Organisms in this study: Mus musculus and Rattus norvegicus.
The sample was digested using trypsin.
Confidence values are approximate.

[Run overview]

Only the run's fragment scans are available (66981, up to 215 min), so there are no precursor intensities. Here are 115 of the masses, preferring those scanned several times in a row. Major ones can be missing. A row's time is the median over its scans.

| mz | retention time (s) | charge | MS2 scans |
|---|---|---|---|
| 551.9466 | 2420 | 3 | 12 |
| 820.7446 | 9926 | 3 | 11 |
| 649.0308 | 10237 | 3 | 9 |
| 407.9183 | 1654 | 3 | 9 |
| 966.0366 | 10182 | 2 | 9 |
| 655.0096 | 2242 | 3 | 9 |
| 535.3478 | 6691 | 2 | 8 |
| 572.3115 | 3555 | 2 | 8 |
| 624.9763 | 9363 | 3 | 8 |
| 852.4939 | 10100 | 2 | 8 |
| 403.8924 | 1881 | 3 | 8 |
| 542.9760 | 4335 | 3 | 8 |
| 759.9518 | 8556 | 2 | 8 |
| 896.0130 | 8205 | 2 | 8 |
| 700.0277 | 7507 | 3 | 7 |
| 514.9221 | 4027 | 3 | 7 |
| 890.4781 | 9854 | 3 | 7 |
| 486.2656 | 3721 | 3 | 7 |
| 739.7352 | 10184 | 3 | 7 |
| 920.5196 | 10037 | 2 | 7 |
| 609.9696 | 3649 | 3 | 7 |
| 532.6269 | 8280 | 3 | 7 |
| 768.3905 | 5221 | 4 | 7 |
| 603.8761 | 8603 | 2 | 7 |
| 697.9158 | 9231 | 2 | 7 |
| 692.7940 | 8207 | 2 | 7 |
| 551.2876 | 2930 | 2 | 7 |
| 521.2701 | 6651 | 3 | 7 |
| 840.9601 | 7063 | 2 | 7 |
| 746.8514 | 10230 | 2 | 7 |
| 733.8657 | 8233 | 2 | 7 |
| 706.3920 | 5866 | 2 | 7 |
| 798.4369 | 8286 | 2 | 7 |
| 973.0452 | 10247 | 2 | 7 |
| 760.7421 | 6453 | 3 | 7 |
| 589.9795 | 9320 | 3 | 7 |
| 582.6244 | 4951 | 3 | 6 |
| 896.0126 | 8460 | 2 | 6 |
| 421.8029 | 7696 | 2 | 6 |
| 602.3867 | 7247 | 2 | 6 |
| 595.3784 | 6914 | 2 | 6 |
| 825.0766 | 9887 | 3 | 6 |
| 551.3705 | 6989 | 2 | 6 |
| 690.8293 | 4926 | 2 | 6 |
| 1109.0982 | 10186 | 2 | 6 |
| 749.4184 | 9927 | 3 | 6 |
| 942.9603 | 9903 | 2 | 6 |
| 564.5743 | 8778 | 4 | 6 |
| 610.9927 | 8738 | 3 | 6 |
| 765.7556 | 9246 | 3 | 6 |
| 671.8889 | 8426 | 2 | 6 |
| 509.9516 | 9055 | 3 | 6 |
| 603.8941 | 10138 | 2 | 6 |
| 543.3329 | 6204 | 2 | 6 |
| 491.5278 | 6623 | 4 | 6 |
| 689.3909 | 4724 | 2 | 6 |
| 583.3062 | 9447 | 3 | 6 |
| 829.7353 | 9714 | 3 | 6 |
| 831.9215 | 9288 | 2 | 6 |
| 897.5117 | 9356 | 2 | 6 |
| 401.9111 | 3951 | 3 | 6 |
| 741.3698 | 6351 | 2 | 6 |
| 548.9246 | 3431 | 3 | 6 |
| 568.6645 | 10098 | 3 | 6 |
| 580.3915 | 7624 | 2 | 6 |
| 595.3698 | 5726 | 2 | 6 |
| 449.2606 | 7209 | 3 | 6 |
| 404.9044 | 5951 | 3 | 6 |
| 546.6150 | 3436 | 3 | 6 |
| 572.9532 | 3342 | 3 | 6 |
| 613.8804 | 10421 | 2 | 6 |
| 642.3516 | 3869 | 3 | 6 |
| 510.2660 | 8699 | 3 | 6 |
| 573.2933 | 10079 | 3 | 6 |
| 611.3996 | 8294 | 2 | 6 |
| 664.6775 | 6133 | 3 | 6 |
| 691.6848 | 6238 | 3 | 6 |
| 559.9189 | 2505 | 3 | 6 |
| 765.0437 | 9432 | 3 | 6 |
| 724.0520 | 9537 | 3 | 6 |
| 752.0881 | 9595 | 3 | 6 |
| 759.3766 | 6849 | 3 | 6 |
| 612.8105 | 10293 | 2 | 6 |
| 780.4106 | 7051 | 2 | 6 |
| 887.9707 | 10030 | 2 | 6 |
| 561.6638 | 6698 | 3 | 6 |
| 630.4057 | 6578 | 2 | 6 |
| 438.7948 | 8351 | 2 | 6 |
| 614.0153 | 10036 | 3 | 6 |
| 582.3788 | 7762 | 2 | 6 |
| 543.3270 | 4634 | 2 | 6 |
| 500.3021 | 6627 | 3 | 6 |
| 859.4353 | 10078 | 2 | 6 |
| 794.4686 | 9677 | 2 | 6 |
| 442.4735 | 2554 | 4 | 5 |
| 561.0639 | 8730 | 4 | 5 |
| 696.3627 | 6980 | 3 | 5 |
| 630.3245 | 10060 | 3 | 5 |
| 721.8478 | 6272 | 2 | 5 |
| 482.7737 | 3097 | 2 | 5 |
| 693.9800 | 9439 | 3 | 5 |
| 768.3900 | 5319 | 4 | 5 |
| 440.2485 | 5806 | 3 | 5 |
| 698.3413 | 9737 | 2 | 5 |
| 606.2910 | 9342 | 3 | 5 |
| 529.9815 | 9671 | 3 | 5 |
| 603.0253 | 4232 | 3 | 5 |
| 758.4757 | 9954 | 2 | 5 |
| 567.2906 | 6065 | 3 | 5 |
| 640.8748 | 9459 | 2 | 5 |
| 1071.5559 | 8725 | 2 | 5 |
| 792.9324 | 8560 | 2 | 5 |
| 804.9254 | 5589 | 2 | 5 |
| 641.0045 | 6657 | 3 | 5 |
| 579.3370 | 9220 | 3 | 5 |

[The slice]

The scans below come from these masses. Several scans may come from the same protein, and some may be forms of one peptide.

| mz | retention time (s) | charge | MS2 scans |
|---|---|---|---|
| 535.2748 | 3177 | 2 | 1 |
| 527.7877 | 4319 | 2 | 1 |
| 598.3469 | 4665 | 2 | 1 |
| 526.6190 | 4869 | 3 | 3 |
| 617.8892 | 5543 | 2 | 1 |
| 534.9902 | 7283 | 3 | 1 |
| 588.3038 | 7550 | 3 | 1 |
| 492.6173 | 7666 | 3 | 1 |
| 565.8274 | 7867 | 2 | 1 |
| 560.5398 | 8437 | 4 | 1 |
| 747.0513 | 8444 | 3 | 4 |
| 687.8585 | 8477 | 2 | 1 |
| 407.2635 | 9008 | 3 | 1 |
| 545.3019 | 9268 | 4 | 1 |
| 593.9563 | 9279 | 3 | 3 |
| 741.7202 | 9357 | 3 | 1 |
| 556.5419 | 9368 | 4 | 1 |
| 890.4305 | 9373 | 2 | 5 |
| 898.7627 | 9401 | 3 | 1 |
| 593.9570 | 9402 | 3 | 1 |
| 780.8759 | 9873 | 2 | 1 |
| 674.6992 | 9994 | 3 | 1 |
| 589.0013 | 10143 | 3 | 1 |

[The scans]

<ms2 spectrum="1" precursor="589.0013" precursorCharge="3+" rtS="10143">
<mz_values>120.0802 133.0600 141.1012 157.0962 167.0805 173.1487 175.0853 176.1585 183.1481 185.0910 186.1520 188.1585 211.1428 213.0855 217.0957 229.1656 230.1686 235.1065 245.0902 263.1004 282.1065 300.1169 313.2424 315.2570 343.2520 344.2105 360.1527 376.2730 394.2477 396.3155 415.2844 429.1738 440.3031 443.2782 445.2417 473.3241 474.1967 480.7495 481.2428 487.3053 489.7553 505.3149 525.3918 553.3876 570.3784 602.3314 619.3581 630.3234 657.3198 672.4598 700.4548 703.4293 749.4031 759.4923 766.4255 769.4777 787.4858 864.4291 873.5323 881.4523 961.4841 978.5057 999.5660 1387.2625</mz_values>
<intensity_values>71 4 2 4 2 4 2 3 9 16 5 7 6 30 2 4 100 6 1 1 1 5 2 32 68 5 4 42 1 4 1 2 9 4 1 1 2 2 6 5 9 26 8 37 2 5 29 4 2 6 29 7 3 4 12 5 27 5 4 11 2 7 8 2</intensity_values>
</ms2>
Assignment: (+229.16)-IPLFSPDFNEK(+229.16) - 0.99
From: Zinc phosphodiesterase ELAC protein 2 (Elac2, Q8CGS5, Rattus norvegicus)
Peaks accounted for:
* 376.2730 = y1
* 505.3149 = y2
* 619.3581 = y3
* 766.4255 = y4
* 881.4523 = y5
* 978.5057 = y6
* 489.7553 = y6^2
* 343.2520 = b1
* 440.3031 = b2
* 553.3876 = b3
* 700.4548 = b4
* 787.4858 = b5
* 999.5660 = b7
* 487.3053 = y2-18
* 602.3314 = y3-17
* 749.4031 = y4-17
* 864.4291 = y5-17
* 961.4841 = y6-17
* 480.7495 = y6-18^2
* 481.2428 = y6-17^2
* 769.4777 = b5-18
* 315.2570 = a1
* 525.3918 = a3
* 672.4598 = a4
* 759.4923 = a5
* 157.0962 = internal-SP-28
* 167.0805 = internal-SP-18
* 183.1481 = internal-PL-28
* 185.0910 = internal-SP
* 211.1428 = internal-PL
* 213.0855 = internal-PD
* 217.0957 = internal-FS-18
* 235.1065 = internal-FS
* 263.1004 = internal-DF
* 282.1065 = internal-SPD-18
* 300.1169 = internal-SPD
* 360.1527 = internal-PDF
* 445.2417 = internal-PLFS
* 474.1967 = internal-PDFN
* 657.3198 = internal-PLFSPD
* 120.0802 = immonium F
* 230.1686 = tag ion

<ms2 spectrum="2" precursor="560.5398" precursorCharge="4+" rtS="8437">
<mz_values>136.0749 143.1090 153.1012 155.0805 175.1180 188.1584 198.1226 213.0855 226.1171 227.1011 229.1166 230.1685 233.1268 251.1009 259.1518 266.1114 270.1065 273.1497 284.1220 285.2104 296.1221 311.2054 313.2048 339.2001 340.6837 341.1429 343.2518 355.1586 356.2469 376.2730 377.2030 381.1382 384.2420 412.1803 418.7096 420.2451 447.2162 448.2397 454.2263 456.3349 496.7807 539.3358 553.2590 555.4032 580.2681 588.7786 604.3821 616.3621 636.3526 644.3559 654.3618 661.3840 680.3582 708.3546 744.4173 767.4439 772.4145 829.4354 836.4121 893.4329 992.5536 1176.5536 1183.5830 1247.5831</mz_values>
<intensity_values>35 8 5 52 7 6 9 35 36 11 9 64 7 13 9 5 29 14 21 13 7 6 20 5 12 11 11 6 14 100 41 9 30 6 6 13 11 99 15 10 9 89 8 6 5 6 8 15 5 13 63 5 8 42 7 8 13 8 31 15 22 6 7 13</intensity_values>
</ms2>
Assignment: (+229.16)-M(+15.99)APYQGPDAAPGALDYK(+229.16) - 0.99
From: Alpha-actinin-4 (Actn4, Q9QXQ0, Rattus norvegicus)
Peaks accounted for:
* 376.2730 = y1
* 539.3358 = y2
* 654.3618 = y3
* 767.4439 = y4
* 992.5536 = y7
* 496.7807 = y7^2
* 377.2030 = b1
* 448.2397 = b2
* 708.3546 = b4
* 836.4121 = b5
* 893.4329 = b6
* 1176.5536 = b9
* 1247.5831 = b10
* 636.3526 = y3-18
* 384.2420 = b2-64
* 644.3559 = b4-64
* 772.4145 = b5-64
* 829.4354 = b6-64
* 1183.5830 = b10-64
* 420.2451 = a2
* 680.3582 = a4
* 155.0805 = internal-GP
* 213.0855 = internal-PD
* 226.1171 = internal-APG
* 229.1166 = internal-LD
* 270.1065 = internal-GPD
* 284.1220 = internal-PDA
* 339.2001 = internal-PGAL
* 341.1429 = internal-GPDA
* 355.1586 = internal-PDAA
* 454.2263 = internal-PGALD
* 136.0749 = immonium Y
* 230.1685 = tag ion

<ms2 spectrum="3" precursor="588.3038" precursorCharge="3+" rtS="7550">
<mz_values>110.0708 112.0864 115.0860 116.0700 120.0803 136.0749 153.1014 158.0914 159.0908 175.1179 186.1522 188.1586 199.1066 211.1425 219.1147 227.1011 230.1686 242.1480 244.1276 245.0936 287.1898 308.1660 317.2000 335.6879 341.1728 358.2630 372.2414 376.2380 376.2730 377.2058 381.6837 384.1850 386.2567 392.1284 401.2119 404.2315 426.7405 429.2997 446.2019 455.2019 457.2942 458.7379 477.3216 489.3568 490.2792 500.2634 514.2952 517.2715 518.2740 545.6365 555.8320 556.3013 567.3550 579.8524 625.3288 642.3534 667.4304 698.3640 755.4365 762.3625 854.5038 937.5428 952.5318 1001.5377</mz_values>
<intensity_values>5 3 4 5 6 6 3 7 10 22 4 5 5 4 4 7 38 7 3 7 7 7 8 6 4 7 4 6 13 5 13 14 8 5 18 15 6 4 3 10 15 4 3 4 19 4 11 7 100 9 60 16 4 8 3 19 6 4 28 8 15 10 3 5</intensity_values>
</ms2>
Assignment: (+229.16)-SSNPM(+15.99)M(+15.99)VLQLPER - 0.99
From: mRNA export factor (Rae1, Q3SWS8, Rattus norvegicus)
Peaks accounted for:
* 175.1179 = y1
* 401.2119 = y3
* 514.2952 = y4
* 642.3534 = y5
* 755.4365 = y6
* 854.5038 = y7
* 1001.5377 = y8
* 317.2000 = b1
* 404.2315 = b2
* 518.2740 = b3
* 762.3625 = b5
* 158.0914 = y1-17
* 384.1850 = y3-17
* 625.3288 = y5-17
* 937.5428 = y8-64
* 500.2634 = b3-18
* 698.3640 = b5-64
* 376.2380 = a2
* 490.2792 = a3
* 199.1066 = internal-PE-28
* 211.1425 = internal-LP
* 227.1011 = internal-PE
* 242.1480 = internal-LQ
* 245.0936 = internal-PM(+15.99)
* 392.1284 = internal-PM(+15.99)M(+15.99)
* 112.0864 = immonium R-17
* 230.1686 = tag ion

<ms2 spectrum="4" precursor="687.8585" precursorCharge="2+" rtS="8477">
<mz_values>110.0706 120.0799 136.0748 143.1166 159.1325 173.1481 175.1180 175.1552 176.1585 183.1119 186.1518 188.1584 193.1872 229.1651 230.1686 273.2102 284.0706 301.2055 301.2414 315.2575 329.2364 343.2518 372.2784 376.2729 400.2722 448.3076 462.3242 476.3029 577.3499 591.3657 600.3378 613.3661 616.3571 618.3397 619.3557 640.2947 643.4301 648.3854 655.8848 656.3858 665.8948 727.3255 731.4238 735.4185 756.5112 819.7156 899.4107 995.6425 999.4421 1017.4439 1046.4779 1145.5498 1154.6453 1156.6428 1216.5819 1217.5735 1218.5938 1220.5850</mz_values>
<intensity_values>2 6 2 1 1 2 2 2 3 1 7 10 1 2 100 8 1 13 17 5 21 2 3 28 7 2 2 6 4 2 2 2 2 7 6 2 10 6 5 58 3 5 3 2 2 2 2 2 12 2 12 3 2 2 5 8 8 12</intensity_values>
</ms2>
Assignment: (+229.16)-VFTASC(+45.99)DK(+229.16) - 0.99
From: mRNA export factor (Rae1, Q3SWS8, Rattus norvegicus)
Peaks accounted for:
* 376.2729 = y1
* 640.2947 = y3
* 727.3255 = y4
* 899.4107 = y6
* 1046.4779 = y7
* 329.2364 = b1
* 476.3029 = b2
* 577.3499 = b3
* 648.3854 = b4
* 735.4185 = b5
* 999.4421 = b7
* 301.2414 = a1
* 448.3076 = a2
* 120.0799 = immonium F
* 230.1686 = tag ion

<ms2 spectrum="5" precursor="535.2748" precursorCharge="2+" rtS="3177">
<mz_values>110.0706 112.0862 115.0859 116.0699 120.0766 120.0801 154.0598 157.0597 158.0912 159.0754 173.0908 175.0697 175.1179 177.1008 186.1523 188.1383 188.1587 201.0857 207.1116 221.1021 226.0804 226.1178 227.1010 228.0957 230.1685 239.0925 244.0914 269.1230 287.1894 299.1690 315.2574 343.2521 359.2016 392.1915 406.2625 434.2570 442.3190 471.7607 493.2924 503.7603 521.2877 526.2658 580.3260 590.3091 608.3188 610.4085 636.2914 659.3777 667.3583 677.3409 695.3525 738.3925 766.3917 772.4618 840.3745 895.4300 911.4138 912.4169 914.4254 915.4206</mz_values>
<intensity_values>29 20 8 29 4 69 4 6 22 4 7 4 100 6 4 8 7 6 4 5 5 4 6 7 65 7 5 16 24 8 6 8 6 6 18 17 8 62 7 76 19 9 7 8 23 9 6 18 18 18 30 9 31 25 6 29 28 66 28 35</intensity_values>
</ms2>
Assignment: (+229.16)-GFSSSAER - 0.99
From: Inactive tyrosine-protein kinase PEAK1 (Peak1, D4A563, Rattus norvegicus)
Peaks accounted for:
* 175.1179 = y1
* 636.2914 = y6
* 287.1894 = b1
* 434.2570 = b2
* 521.2877 = b3
* 608.3188 = b4
* 695.3525 = b5
* 766.3917 = b6
* 895.4300 = b7
* 158.0912 = y1-17
* 590.3091 = b4-18
* 677.3409 = b5-18
* 406.2625 = a2
* 493.2924 = a3
* 580.3260 = a4
* 667.3583 = a5
* 738.3925 = a6
* 526.2658 = precursor-18^2
* 112.0862 = immonium R-17
* 120.0801 = immonium F
* 230.1685 = tag ion

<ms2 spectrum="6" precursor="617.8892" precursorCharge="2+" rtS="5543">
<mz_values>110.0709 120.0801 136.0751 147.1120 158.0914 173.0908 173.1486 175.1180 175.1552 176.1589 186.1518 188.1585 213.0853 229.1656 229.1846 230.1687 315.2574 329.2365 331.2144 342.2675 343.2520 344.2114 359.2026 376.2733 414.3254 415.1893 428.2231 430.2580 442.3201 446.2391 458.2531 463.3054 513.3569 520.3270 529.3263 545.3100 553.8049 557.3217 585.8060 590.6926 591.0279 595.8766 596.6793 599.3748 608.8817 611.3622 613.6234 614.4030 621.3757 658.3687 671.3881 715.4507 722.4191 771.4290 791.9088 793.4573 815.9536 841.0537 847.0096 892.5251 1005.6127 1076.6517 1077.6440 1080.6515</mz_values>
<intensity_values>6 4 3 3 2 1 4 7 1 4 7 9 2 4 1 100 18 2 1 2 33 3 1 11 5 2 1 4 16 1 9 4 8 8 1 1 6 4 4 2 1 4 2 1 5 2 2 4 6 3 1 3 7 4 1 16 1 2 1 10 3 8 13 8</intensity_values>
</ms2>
Assignment: (+229.16)-LVATTGSK(+229.16) - 0.99
From: Dimethyladenosine transferase 1, mitochondrial (Tfb1m, Q811P6, Rattus norvegicus)
Peaks accounted for:
* 376.2733 = y1
* 463.3054 = y2
* 520.3270 = y3
* 621.3757 = y4
* 722.4191 = y5
* 793.4573 = y6
* 892.5251 = y7
* 343.2520 = b1
* 442.3201 = b2
* 513.3569 = b3
* 614.4030 = b4
* 715.4507 = b5
* 315.2574 = a1
* 414.3254 = a2
* 608.8817 = precursor-18^2
* 230.1687 = tag ion

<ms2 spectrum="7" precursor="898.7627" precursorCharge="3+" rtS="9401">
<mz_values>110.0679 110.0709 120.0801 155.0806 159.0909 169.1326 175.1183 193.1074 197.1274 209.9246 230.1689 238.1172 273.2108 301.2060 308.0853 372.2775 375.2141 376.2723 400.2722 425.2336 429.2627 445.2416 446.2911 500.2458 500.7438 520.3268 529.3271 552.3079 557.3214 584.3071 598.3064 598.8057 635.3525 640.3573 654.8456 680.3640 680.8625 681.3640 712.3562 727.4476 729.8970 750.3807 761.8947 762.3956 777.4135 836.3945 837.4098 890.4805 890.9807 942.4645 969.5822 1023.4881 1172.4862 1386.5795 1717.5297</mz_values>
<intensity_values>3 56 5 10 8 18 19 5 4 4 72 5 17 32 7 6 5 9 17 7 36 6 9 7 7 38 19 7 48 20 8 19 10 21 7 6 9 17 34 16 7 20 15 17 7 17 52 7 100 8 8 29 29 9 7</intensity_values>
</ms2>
Assignment: (+229.16)-AQQM(+15.99)HTGPVLDVC(+45.99)WSDDGSK(+229.16) - 0.99
From: mRNA export factor (Rae1, Q3SWS8, Rattus norvegicus)
Peaks accounted for:
* 376.2723 = y1
* 520.3268 = y3
* 635.3525 = y4
* 750.3807 = y5
* 837.4098 = y6
* 1023.4881 = y7
* 1172.4862 = y8
* 1386.5795 = y10
* 301.2060 = b1
* 429.2627 = b2
* 557.3214 = b3
* 942.4645 = b6
* 500.2458 = b7^2
* 598.3064 = b9^2
* 654.8456 = b10^2
* 712.3562 = b11^2
* 761.8947 = b12^2
* 836.3945 = b13^2
* 640.3573 = b4-64
* 777.4135 = b5-64
* 273.2108 = a1
* 529.3271 = a3
* 155.0806 = internal-GP
* 169.1326 = internal-PV-28
* 197.1274 = internal-PV
* 110.0709 = immonium H
* 159.0909 = immonium W
* 230.1689 = tag ion
* 500.7438 = b7^2 M+1
* 762.3956 = b12^2 M+1

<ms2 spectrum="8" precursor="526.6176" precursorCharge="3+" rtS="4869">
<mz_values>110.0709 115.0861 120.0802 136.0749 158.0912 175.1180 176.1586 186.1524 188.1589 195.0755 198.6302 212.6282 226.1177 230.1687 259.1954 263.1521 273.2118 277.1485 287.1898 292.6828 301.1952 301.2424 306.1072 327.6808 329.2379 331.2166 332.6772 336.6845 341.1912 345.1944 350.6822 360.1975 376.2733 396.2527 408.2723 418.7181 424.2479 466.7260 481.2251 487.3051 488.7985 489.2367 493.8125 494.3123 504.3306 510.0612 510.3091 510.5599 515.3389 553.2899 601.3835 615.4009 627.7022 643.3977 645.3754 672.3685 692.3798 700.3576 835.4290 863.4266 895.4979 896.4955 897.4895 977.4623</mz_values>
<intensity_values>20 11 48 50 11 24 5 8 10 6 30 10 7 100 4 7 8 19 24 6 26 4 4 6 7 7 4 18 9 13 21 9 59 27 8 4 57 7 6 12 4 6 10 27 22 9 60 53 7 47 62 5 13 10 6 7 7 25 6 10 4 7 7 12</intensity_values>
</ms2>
Assignment: (+229.16)-GHEFYNPQK(+229.16) - 0.99
From: mRNA export factor (Rae1, Q3SWS8, Rattus norvegicus)
Peaks accounted for:
* 376.2733 = y1
* 504.3306 = y2
* 601.3835 = y3
* 301.1952 = y3^2
* 287.1898 = b1
* 424.2479 = b2
* 212.6282 = b2^2
* 553.2899 = b3
* 277.1485 = b3^2
* 700.3576 = b4
* 350.6822 = b4^2
* 863.4266 = b5
* 977.4623 = b6
* 489.2367 = b6^2
* 487.3051 = y2-17
* 292.6828 = y3-17^2
* 259.1954 = a1
* 396.2527 = a2
* 835.4290 = a5
* 226.1177 = internal-PQ
* 110.0709 = immonium H
* 120.0802 = immonium F
* 136.0749 = immonium Y
* 230.1687 = tag ion

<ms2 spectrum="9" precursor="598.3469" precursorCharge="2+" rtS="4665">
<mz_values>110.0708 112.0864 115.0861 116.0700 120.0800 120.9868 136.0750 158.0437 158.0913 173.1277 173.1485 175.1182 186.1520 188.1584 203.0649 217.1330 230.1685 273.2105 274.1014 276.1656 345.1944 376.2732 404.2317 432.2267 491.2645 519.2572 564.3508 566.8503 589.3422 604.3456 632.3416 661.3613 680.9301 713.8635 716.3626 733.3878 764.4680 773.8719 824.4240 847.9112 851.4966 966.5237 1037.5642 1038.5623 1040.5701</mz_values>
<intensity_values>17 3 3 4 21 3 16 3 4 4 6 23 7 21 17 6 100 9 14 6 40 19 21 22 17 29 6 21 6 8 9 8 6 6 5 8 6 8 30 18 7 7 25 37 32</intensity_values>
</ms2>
Assignment: (+229.16)-DSSLTSK(+229.16) - 0.75; alternatively (+229.16)-DSSITSK(+229.16) - 0.25
From: Inactive tyrosine-protein kinase PEAK1 (Peak1, D4A563, Rattus norvegicus)
Peaks accounted for (first sequence):
* 376.2732 = y1
* 564.3508 = y3
* 764.4680 = y5
* 851.4966 = y6
* 345.1944 = b1
* 432.2267 = b2
* 519.2572 = b3
* 632.3416 = b4
* 733.3878 = b5
* 404.2317 = a2
* 491.2645 = a3
* 604.3456 = a4
* 589.3422 = precursor-18^2
* 230.1685 = tag ion

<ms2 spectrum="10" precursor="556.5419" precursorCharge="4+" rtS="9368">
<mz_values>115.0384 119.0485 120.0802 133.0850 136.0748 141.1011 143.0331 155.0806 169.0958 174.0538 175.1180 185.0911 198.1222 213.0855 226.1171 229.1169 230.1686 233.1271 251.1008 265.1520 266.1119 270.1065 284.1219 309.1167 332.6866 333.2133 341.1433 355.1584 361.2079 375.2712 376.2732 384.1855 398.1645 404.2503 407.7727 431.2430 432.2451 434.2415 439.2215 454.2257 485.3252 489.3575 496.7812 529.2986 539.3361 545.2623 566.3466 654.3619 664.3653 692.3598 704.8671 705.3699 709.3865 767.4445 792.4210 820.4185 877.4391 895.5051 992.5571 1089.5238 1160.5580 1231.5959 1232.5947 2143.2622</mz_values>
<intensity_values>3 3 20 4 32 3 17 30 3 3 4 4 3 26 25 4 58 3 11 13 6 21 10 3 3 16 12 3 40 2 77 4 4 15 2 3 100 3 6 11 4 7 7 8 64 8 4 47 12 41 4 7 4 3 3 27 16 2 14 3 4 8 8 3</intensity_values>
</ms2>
Compared with scan 2, the neutral mass is about 15.99 Da lighter. Shared peaks include that scan's y1, y2, y3, y4, y7 and y7^2. Moved by the same mass: scan 2's b1 to 361.2079, b2 to 432.2451, b4 to 692.3598, b5 to 820.4185, b6 to 877.4391.
Assignment: (+229.16)-MAPYQGPDAAPGALDYK(+229.16) - 0.99
From: Alpha-actinin-4 (Actn4, Q9QXQ0, Rattus norvegicus)
Peaks accounted for:
* 376.2732 = y1
* 539.3361 = y2
* 654.3619 = y3
* 767.4445 = y4
* 895.5051 = y6
* 992.5571 = y7
* 496.7812 = y7^2
* 361.2079 = b1
* 432.2451 = b2
* 529.2986 = b3
* 692.3598 = b4
* 820.4185 = b5
* 877.4391 = b6
* 1089.5238 = b8
* 1160.5580 = b9
* 1231.5959 = b10
* 333.2133 = a1
* 404.2503 = a2
* 664.3653 = a4
* 792.4210 = a5
* 141.1011 = internal-AP-28
* 155.0806 = internal-GP
* 169.0958 = internal-AP
* 185.0911 = internal-PD-28
* 213.0855 = internal-PD
* 226.1171 = internal-APG
* 229.1169 = internal-LD
* 270.1065 = internal-GPD
* 284.1219 = internal-PDA
* 341.1433 = internal-GPDA
* 355.1584 = internal-PDAA
* 398.1645 = internal-QGPD
* 454.2257 = internal-PGALD
* 136.0748 = immonium Y
* 230.1686 = tag ion
* 1232.5947 = b10 M+1

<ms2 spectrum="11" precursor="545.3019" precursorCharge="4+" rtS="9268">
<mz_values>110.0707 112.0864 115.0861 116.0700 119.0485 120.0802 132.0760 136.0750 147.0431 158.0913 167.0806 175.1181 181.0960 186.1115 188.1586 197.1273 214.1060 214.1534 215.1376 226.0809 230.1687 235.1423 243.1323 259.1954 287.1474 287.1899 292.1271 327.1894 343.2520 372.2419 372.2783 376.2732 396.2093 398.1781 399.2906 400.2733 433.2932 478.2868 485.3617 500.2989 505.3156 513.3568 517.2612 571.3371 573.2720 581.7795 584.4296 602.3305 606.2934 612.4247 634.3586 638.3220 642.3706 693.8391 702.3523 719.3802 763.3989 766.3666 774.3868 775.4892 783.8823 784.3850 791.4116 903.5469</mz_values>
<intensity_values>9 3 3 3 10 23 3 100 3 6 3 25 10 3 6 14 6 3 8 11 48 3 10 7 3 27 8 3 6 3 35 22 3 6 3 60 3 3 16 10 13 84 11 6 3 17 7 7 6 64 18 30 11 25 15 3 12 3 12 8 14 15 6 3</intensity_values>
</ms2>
Assignment: (+229.16)-GLIVYQLENQPSEFRR - 0.99
From: mRNA export factor (Rae1, Q3SWS8, Rattus norvegicus)
Peaks accounted for:
* 175.1181 = y1
* 478.2868 = y3
* 791.4116 = y6
* 396.2093 = y6^2
* 517.2612 = y8^2
* 581.7795 = y9^2
* 638.3220 = y10^2
* 702.3523 = y11^2
* 783.8823 = y12^2
* 287.1899 = b1
* 400.2733 = b2
* 513.3568 = b3
* 612.4247 = b4
* 775.4892 = b5
* 903.5469 = b6
* 158.0913 = y1-17
* 774.3868 = y6-17
* 573.2720 = y9-17^2
* 693.8391 = y11-17^2
* 259.1954 = a1
* 372.2783 = a2
* 485.3617 = a3
* 584.4296 = a4
* 215.1376 = internal-LE-28
* 243.1323 = internal-LE
* 292.1271 = internal-YQ
* 112.0864 = immonium R-17
* 120.0802 = immonium F
* 136.0750 = immonium Y
* 230.1687 = tag ion
* 784.3850 = y12^2 M+1

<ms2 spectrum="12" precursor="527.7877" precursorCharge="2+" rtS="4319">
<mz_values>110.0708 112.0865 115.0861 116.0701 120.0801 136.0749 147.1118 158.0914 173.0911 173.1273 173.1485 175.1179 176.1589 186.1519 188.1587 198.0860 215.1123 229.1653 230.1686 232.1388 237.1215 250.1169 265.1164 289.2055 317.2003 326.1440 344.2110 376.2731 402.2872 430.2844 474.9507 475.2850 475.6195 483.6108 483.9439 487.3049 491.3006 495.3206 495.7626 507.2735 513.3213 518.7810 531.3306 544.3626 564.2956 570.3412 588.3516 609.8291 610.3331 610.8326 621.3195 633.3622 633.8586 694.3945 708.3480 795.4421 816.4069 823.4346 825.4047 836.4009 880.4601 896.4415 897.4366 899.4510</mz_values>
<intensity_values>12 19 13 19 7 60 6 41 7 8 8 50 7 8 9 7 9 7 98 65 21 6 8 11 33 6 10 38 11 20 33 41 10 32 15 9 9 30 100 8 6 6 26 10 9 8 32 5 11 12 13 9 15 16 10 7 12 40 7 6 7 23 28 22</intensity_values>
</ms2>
Assignment: (+229.16)-SITYEGR - 0.99
From: Zinc phosphodiesterase ELAC protein 2 (Elac2, Q8CGS5, Rattus norvegicus)
Peaks accounted for:
* 175.1179 = y1
* 232.1388 = y2
* 317.2003 = b1
* 430.2844 = b2
* 531.3306 = b3
* 694.3945 = b4
* 823.4346 = b5
* 880.4601 = b6
* 158.0914 = y1-17
* 215.1123 = y2-17
* 513.3213 = b3-18
* 289.2055 = a1
* 402.2872 = a2
* 795.4421 = a5
* 518.7810 = precursor-18^2
* 112.0865 = immonium R-17
* 136.0749 = immonium Y
* 230.1686 = tag ion

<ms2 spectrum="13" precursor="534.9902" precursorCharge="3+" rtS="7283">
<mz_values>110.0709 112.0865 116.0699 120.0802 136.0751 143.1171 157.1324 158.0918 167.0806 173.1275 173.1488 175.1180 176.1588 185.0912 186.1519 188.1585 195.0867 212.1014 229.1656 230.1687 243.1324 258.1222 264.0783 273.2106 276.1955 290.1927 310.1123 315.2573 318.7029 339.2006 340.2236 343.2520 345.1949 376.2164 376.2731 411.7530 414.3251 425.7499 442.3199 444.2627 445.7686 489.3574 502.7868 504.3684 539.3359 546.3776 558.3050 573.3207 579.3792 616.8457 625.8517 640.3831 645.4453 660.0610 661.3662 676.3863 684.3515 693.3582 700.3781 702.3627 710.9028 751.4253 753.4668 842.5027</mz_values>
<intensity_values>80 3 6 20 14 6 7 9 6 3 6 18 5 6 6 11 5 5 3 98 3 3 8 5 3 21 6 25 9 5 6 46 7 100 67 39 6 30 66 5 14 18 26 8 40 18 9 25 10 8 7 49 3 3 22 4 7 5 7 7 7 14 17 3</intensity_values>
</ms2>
Assignment: (+229.16)-IVHGDVLTYK(+229.16) - 0.99
From: Dimethyladenosine transferase 1, mitochondrial (Tfb1m, Q811P6, Rattus norvegicus)
Peaks accounted for:
* 376.2731 = y1
* 539.3359 = y2
* 640.3831 = y3
* 753.4668 = y4
* 343.2520 = b1
* 442.3199 = b2
* 579.3792 = b3
* 290.1927 = b3^2
* 318.7029 = b4^2
* 751.4253 = b5
* 376.2164 = b5^2
* 425.7499 = b6^2
* 315.2573 = a1
* 414.3251 = a2
* 195.0867 = internal-HG
* 310.1123 = internal-HGD
* 110.0709 = immonium H
* 136.0751 = immonium Y
* 230.1687 = tag ion

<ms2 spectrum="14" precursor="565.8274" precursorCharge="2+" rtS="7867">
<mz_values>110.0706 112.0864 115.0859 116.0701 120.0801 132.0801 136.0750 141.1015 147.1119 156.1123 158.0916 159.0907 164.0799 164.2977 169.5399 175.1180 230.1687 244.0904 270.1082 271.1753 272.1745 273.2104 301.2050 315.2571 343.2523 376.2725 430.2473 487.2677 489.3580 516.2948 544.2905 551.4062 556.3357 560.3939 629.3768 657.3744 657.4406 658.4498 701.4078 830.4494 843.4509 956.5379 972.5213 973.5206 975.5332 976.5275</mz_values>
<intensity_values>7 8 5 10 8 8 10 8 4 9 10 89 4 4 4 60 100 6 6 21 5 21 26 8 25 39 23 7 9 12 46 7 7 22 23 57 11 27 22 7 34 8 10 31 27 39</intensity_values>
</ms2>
Assignment: (+229.16)-AEGGLWLR - 0.99
From: Cytochrome P450 4F1 (Cyp4f1, P33274, Rattus norvegicus) (or a close relative)
Peaks accounted for:
* 175.1180 = y1
* 701.4078 = y6
* 830.4494 = y7
* 301.2050 = b1
* 430.2473 = b2
* 487.2677 = b3
* 544.2905 = b4
* 657.3744 = b5
* 843.4509 = b6
* 956.5379 = b7
* 158.0916 = y1-17
* 271.1753 = y2-17
* 273.2104 = a1
* 516.2948 = a4
* 629.3768 = a5
* 244.0904 = internal-EGG
* 112.0864 = immonium R-17
* 159.0907 = immonium W
* 230.1687 = tag ion

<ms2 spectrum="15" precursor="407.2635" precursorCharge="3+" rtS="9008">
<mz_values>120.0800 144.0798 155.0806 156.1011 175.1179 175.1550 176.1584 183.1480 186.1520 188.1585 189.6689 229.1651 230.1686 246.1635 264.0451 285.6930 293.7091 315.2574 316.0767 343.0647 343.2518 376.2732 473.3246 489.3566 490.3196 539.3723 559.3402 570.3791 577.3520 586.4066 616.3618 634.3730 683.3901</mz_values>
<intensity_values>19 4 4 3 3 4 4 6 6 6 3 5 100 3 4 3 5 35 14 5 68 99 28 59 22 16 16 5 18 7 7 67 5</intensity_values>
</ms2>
Assignment: (+229.16)-IFSGPLK(+229.16) - 0.99
From: Zinc phosphodiesterase ELAC protein 2 (Elac2, Q8CGS5, Rattus norvegicus)
Peaks accounted for:
* 376.2732 = y1
* 489.3566 = y2
* 586.4066 = y3
* 293.7091 = y3^2
* 343.2518 = b1
* 490.3196 = b2
* 577.3520 = b3
* 634.3730 = b4
* 559.3402 = b3-18
* 616.3618 = b4-18
* 315.2574 = a1
* 155.0806 = internal-GP
* 120.0800 = immonium F
* 230.1686 = tag ion

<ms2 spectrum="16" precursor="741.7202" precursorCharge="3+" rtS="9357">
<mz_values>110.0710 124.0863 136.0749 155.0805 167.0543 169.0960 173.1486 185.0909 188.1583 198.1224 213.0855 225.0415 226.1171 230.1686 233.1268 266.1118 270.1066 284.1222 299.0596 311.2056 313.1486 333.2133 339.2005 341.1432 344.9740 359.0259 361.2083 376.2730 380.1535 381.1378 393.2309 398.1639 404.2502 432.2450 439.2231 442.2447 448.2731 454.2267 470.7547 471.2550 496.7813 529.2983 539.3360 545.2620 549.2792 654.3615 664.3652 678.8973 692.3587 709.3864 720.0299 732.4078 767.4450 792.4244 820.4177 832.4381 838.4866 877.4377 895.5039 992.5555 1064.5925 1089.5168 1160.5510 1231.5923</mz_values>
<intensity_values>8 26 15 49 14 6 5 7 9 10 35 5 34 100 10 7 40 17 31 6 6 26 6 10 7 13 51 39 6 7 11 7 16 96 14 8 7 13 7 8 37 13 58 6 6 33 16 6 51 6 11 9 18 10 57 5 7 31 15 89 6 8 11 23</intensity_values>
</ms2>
Same neutral mass as scan 10, at another charge and at about the same time. The peaks in common include scan 10's b10, y1, y2, y3, y4, y6, y7 and y7^2.
Assignment: (+229.16)-MAPYQGPDAAPGALDYK(+229.16) - 0.99
From: Alpha-actinin-4 (Actn4, Q9QXQ0, Rattus norvegicus)
Peaks accounted for:
* 376.2730 = y1
* 539.3360 = y2
* 654.3615 = y3
* 767.4450 = y4
* 838.4866 = y5
* 895.5039 = y6
* 992.5555 = y7
* 496.7813 = y7^2
* 361.2083 = b1
* 432.2450 = b2
* 529.2983 = b3
* 692.3587 = b4
* 820.4177 = b5
* 877.4377 = b6
* 1089.5168 = b8
* 1160.5510 = b9
* 1231.5923 = b10
* 333.2133 = a1
* 404.2502 = a2
* 664.3652 = a4
* 792.4244 = a5
* 155.0805 = internal-GP
* 169.0960 = internal-AP
* 185.0909 = internal-PD-28
* 213.0855 = internal-PD
* 226.1171 = internal-APG
* 270.1066 = internal-GPD
* 284.1222 = internal-PDA
* 339.2005 = internal-PGAL
* 341.1432 = internal-GPDA
* 398.1639 = internal-QGPD
* 454.2267 = internal-PGALD
* 136.0749 = immonium Y
* 230.1686 = tag ion

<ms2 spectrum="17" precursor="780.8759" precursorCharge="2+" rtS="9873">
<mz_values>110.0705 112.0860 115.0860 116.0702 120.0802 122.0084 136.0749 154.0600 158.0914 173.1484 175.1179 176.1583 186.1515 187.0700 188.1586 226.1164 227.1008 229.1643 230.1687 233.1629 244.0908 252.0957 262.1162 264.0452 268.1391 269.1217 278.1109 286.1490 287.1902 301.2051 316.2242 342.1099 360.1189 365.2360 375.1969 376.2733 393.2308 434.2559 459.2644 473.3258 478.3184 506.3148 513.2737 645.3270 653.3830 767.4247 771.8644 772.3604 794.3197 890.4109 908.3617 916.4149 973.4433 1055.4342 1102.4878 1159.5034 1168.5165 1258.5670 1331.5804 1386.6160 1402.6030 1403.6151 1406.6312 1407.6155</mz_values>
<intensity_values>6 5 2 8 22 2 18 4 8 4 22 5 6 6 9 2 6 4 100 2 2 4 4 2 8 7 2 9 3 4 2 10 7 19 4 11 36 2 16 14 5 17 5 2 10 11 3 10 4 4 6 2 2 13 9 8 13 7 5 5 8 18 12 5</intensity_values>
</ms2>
Assignment: (+229.16)-YLFNC(+45.99)GEGVQR - 0.99
From: Zinc phosphodiesterase ELAC protein 2 (Elac2, Q8CGS5, Rattus norvegicus)
Peaks accounted for:
* 175.1179 = y1
* 459.2644 = y4
* 645.3270 = y6
* 794.3197 = y7
* 908.3617 = y8
* 1055.4342 = y9
* 1168.5165 = y10
* 393.2308 = b1
* 506.3148 = b2
* 653.3830 = b3
* 767.4247 = b4
* 916.4149 = b5
* 973.4433 = b6
* 1102.4878 = b7
* 1159.5034 = b8
* 1258.5670 = b9
* 158.0914 = y1-17
* 286.1490 = y2-17
* 365.2360 = a1
* 478.3184 = a2
* 771.8644 = precursor-18^2
* 772.3604 = precursor-17^2
* 187.0700 = internal-GE
* 244.0908 = internal-GEG
* 262.1162 = internal-FN
* 264.0452 = internal-NC(+45.99)
* 112.0860 = immonium R-17
* 120.0802 = immonium F
* 136.0749 = immonium Y
* 230.1687 = tag ion

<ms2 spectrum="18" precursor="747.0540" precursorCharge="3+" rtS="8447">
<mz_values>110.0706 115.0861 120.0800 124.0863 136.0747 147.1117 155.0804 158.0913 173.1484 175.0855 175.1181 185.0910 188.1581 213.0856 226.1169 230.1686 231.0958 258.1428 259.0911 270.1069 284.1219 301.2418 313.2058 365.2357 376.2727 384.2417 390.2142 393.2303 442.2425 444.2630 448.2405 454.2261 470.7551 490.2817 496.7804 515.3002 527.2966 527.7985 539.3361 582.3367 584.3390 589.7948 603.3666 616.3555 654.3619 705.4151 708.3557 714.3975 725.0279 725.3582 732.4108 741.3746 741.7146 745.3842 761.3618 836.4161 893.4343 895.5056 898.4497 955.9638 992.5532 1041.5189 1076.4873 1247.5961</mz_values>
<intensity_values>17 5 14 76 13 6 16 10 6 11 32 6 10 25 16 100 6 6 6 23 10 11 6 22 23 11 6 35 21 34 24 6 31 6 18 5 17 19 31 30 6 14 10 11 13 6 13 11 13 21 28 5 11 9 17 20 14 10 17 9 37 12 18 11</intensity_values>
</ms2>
Same neutral mass as scan 2, at another charge and at about the same time. Shared peaks include that scan's b5, b6, b10, y1, y2, y3, y7 and y7^2.
Assignment: (+229.16)-M(+15.99)APYQGPDAAPGALDYK(+229.16) - 0.99
From: Alpha-actinin-4 (Actn4, Q9QXQ0, Rattus norvegicus)
Peaks accounted for:
* 376.2727 = y1
* 539.3361 = y2
* 654.3619 = y3
* 895.5056 = y6
* 992.5532 = y7
* 496.7804 = y7^2
* 448.2405 = b2
* 708.3557 = b4
* 836.4161 = b5
* 893.4343 = b6
* 1247.5961 = b10
* 384.2417 = b2-64
* 1041.5189 = b8-64
* 741.3746 = precursor-17^3
* 226.1169 = internal-APG
* 270.1069 = internal-GPD
* 284.1219 = internal-PDA
* 454.2261 = internal-PGALD
* 136.0747 = immonium Y
* 230.1686 = tag ion
* 741.7146 = precursor-17^3 M+1

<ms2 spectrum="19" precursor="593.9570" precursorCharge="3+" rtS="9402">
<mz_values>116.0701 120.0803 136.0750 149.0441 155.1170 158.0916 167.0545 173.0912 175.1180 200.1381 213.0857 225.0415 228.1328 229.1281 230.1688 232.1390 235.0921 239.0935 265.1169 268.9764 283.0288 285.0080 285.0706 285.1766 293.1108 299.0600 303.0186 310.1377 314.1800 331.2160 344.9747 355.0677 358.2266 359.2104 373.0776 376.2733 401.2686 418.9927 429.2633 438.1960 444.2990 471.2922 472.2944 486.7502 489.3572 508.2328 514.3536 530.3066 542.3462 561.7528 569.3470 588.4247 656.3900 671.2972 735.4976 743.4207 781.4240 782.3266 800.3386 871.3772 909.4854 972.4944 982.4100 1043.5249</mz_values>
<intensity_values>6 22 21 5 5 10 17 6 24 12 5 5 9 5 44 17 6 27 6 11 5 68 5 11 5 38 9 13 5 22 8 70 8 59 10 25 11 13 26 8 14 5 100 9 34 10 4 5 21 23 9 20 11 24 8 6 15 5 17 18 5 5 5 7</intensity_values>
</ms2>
Assignment: (+229.16)-ELPPDQAEYC(+45.99)IAR - 0.99
From: Alpha-actinin-4 (Actn4, Q9QXQ0, Rattus norvegicus) (or a close relative)
Peaks accounted for:
* 175.1180 = y1
* 508.2328 = y4
* 671.2972 = y5
* 800.3386 = y6
* 871.3772 = y7
* 359.2104 = b1
* 472.2944 = b2
* 569.3470 = b3
* 781.4240 = b5
* 909.4854 = b6
* 158.0916 = y1-17
* 229.1281 = y2-17
* 782.3266 = y6-18
* 982.4100 = y8-17
* 331.2160 = a1
* 444.2990 = a2
* 310.1377 = internal-PPD
* 438.1960 = internal-PPDQ
* 136.0750 = immonium Y
* 230.1688 = tag ion
Likely interfering peptide: (+229.16)-AGALNSNDAFVLK(+229.16) (3+, m/z 593.34): b2 358.2266, y1 376.2733, b3 429.2633, y2 489.3572, b4 542.3462, y3 588.4247, b5 656.3900, y4 735.4976, b6 743.4207, b8 972.4944, b9 1043.5249

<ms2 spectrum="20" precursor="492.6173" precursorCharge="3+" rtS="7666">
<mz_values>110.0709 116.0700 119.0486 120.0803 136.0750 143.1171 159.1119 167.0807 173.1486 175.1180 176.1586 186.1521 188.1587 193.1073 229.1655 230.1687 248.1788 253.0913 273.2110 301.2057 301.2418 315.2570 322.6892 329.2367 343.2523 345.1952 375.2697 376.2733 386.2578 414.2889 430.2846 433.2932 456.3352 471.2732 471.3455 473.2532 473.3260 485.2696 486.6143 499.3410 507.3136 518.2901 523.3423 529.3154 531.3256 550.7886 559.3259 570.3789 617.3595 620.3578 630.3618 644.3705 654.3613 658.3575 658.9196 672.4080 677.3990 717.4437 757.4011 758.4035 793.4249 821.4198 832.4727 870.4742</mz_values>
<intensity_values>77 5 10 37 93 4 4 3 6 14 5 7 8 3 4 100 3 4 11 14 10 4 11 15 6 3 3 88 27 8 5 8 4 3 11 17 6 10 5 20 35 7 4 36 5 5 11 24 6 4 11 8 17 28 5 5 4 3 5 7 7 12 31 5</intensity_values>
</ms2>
Assignment: (+229.16)-VGIAFDHMK(+229.16) - 0.99
From: Zinc phosphodiesterase ELAC protein 2 (Elac2, Q8CGS5, Rattus norvegicus)
Peaks accounted for:
* 376.2733 = y1
* 507.3136 = y2
* 644.3705 = y3
* 322.6892 = y3^2
* 329.2367 = b1
* 386.2578 = b2
* 499.3410 = b3
* 570.3789 = b4
* 717.4437 = b5
* 832.4727 = b6
* 485.2696 = b7^2
* 550.7886 = b8^2
* 301.2418 = a1
* 471.3455 = a3
* 486.6143 = precursor-18^3
* 253.0913 = internal-DH
* 110.0709 = immonium H
* 120.0803 = immonium F
* 230.1687 = tag ion

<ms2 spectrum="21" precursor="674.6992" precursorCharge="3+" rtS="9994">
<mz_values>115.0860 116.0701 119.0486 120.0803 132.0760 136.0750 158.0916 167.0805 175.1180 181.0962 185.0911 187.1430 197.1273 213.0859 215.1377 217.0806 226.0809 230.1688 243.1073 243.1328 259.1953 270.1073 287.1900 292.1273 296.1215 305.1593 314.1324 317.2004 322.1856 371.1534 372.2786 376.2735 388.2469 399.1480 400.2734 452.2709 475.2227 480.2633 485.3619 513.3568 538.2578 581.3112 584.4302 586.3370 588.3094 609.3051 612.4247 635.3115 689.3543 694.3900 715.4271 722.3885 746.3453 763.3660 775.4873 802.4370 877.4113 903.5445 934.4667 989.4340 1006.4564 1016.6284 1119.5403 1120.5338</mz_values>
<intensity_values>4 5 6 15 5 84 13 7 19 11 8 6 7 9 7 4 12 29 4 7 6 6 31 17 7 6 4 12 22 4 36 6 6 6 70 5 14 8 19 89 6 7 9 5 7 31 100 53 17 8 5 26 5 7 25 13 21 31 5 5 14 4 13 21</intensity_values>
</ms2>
Relative to scan 11, this peptide measures about 156.10 Da lighter. Recurring here: scan 11's b1, b2, b3, b4, b5, b6 and y1. Moved by the same mass: that scan's y3 to 322.1856 (y2 here), y6 to 635.3115 (y5 here).
Assignment: (+229.16)-GLIVYQLENQPSEFR - 0.99
From: mRNA export factor (Rae1, Q3SWS8, Rattus norvegicus)
Peaks accounted for:
* 175.1180 = y1
* 322.1856 = y2
* 538.2578 = y4
* 635.3115 = y5
* 763.3660 = y6
* 877.4113 = y7
* 1006.4564 = y8
* 1119.5403 = y9
* 287.1900 = b1
* 400.2734 = b2
* 513.3568 = b3
* 612.4247 = b4
* 775.4873 = b5
* 903.5445 = b6
* 1016.6284 = b7
* 158.0916 = y1-17
* 305.1593 = y2-17
* 746.3453 = y6-17
* 989.4340 = y8-17
* 259.1953 = a1
* 372.2786 = a2
* 485.3619 = a3
* 584.4302 = a4
* 167.0805 = internal-PS-18
* 185.0911 = internal-PS
* 215.1377 = internal-LE-28
* 217.0806 = internal-SE
* 243.1073 = internal-NQ
* 243.1328 = internal-LE
* 292.1273 = internal-YQ
* 296.1215 = internal-PSE-18
* 314.1324 = internal-PSE
* 120.0803 = immonium F
* 136.0750 = immonium Y
* 230.1688 = tag ion

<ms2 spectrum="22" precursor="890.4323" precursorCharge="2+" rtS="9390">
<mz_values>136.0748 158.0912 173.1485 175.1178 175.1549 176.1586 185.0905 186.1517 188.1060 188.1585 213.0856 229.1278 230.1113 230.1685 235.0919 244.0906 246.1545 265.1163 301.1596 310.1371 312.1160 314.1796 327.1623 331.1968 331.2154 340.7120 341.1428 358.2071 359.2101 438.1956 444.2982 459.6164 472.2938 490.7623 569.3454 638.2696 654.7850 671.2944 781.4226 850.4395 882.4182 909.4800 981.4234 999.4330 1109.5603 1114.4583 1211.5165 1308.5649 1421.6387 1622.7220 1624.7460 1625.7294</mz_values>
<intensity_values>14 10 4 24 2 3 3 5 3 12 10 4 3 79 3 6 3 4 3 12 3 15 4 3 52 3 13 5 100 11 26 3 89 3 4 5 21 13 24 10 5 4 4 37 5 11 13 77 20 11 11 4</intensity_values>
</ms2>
Same neutral mass as scan 19, at another charge and at about the same time. Recurring here: scan 19's b1, b2, b3, b5, b6, y1 and y5.
Assignment: (+229.16)-ELPPDQAEYC(+45.99)IAR - 0.99
From: Alpha-actinin-4 (Actn4, Q9QXQ0, Rattus norvegicus) (or a close relative)
Peaks accounted for:
* 175.1178 = y1
* 246.1545 = y2
* 671.2944 = y5
* 999.4330 = y8
* 1114.4583 = y9
* 1211.5165 = y10
* 1308.5649 = y11
* 654.7850 = y11^2
* 359.2101 = b1
* 472.2938 = b2
* 569.3454 = b3
* 781.4226 = b5
* 909.4800 = b6
* 1109.5603 = b8
* 158.0912 = y1-17
* 229.1278 = y2-17
* 981.4234 = y8-18
* 331.2154 = a1
* 444.2982 = a2
* 185.0905 = internal-PD-28
* 213.0856 = internal-PD
* 244.0906 = internal-DQ
* 310.1371 = internal-PPD
* 341.1428 = internal-PDQ
* 438.1956 = internal-PPDQ
* 638.2696 = internal-PPDQAE
* 136.0748 = immonium Y
* 230.1685 = tag ion

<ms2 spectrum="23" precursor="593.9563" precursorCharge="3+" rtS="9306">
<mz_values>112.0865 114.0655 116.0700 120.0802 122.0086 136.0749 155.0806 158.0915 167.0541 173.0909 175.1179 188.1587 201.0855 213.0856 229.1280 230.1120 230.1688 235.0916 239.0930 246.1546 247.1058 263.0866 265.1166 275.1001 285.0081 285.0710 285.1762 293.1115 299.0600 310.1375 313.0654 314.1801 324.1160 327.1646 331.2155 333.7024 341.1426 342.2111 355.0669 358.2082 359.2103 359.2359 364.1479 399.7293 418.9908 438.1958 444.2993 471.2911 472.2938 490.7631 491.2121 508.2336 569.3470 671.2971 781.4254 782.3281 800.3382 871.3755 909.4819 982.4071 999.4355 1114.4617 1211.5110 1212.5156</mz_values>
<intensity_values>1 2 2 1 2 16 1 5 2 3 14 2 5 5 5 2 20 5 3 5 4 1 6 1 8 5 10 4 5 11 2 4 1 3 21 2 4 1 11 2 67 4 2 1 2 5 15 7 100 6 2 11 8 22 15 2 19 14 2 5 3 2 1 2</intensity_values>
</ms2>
Same precursor as scan 19, but 2 min earlier. Shared peaks include scan 19's b3, b5, b6, y1, y4, y5, y6 and y7.
Assignment: (+229.16)-ELPPDQAEYC(+45.99)IAR - 0.99
From: Alpha-actinin-4 (Actn4, Q9QXQ0, Rattus norvegicus) (or a close relative)
Peaks accounted for:
* 175.1179 = y1
* 246.1546 = y2
* 359.2359 = y3
* 508.2336 = y4
* 671.2971 = y5
* 800.3382 = y6
* 871.3755 = y7
* 999.4355 = y8
* 1114.4617 = y9
* 1211.5110 = y10
* 359.2103 = b1
* 472.2938 = b2
* 569.3470 = b3
* 781.4254 = b5
* 909.4819 = b6
* 158.0915 = y1-17
* 229.1280 = y2-17
* 342.2111 = y3-17
* 491.2121 = y4-17
* 782.3281 = y6-18
* 982.4071 = y8-17
* 331.2155 = a1
* 444.2993 = a2
* 173.0909 = internal-AE-28
* 201.0855 = internal-AE
* 213.0856 = internal-PD
* 235.0916 = internal-C(+45.99)I-28
* 263.0866 = internal-C(+45.99)I
* 265.1166 = internal-EY-28
* 275.1001 = internal-EY-18
* 285.0710 = internal-YC(+45.99)-28
* 293.1115 = internal-EY
* 310.1375 = internal-PPD
* 313.0654 = internal-YC(+45.99)
* 341.1426 = internal-PDQ
* 364.1479 = internal-AEY
* 438.1958 = internal-PPDQ
* 112.0865 = immonium R-17
* 136.0749 = immonium Y
* 230.1688 = tag ion
* 1212.5156 = y10 M+1

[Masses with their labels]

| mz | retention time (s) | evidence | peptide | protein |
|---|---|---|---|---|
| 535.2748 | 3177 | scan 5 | (+229.16)-GFSSSAER | Peak1 |
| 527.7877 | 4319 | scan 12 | (+229.16)-SITYEGR | Elac2 |
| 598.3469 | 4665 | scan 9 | (+229.16)-DSSLTSK(+229.16) (I or L uncertain) | Peak1 |
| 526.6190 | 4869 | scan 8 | (+229.16)-GHEFYNPQK(+229.16) | Rae1 |
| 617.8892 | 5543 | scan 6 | (+229.16)-LVATTGSK(+229.16) | Tfb1m |
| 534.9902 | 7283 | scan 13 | (+229.16)-IVHGDVLTYK(+229.16) | Tfb1m |
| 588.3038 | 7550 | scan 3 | (+229.16)-SSNPM(+15.99)M(+15.99)VLQLPER | Rae1 |
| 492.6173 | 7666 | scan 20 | (+229.16)-VGIAFDHMK(+229.16) | Elac2 |
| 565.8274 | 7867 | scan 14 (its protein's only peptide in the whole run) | (+229.16)-AEGGLWLR | Cyp4f1 (or a close relative) (rests on one peptide) |
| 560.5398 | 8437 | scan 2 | (+229.16)-M(+15.99)APYQGPDAAPGALDYK(+229.16) | Actn4 |
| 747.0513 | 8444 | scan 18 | (+229.16)-M(+15.99)APYQGPDAAPGALDYK(+229.16) | Actn4 |
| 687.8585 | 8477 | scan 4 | (+229.16)-VFTASC(+45.99)DK(+229.16) | Rae1 |
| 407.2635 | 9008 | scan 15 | (+229.16)-IFSGPLK(+229.16) | Elac2 |
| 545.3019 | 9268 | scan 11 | (+229.16)-GLIVYQLENQPSEFRR | Rae1 |
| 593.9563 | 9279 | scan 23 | (+229.16)-ELPPDQAEYC(+45.99)IAR | Actn4 (or a close relative) |
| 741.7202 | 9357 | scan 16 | (+229.16)-MAPYQGPDAAPGALDYK(+229.16) | Actn4 |
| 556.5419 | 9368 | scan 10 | (+229.16)-MAPYQGPDAAPGALDYK(+229.16) | Actn4 |
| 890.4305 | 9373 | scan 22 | (+229.16)-ELPPDQAEYC(+45.99)IAR | Actn4 (or a close relative) |
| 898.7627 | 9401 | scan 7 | (+229.16)-AQQM(+15.99)HTGPVLDVC(+45.99)WSDDGSK(+229.16) | Rae1 |
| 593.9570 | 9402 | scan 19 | (+229.16)-ELPPDQAEYC(+45.99)IAR | Actn4 (or a close relative) |
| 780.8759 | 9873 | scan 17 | (+229.16)-YLFNC(+45.99)GEGVQR | Elac2 |
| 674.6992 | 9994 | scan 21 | (+229.16)-GLIVYQLENQPSEFR | Rae1 |
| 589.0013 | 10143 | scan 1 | (+229.16)-IPLFSPDFNEK(+229.16) | Elac2 |

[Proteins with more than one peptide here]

- Scans 1, 12, 15, 17 and 20: 5 peptides of Zinc phosphodiesterase ELAC protein 2 (Elac2, Q8CGS5, Rattus norvegicus). These scans cover residues 77-87, 147-153, 282-288 and 731-750 of its 827 residues.
- Scans 2, 10, 16, 18, 19, 22 and 23: 2 peptides of Alpha-actinin-4 (Actn4, Q9QXQ0, Rattus norvegicus). These scans cover residues 870-899 of its 911 residues. 1 of the peptides could also come from a close relative.
- Scans 3, 4, 7, 8, 11 and 21: 6 peptides of mRNA export factor (Rae1, Q3SWS8, Rattus norvegicus). These scans cover residues 81-108, 160-172, 191-206 and 341-349 of its 368 residues.
- Scans 5 and 9: 2 peptides of Inactive tyrosine-protein kinase PEAK1 (Peak1, D4A563, Rattus norvegicus). These scans cover residues 398-404 and 686-693 of its 1733 residues.
- Scans 6 and 13: 2 peptides of Dimethyladenosine transferase 1, mitochondrial (Tfb1m, Q811P6, Rattus norvegicus). These scans cover residues 107-116 and 184-191 of its 345 residues.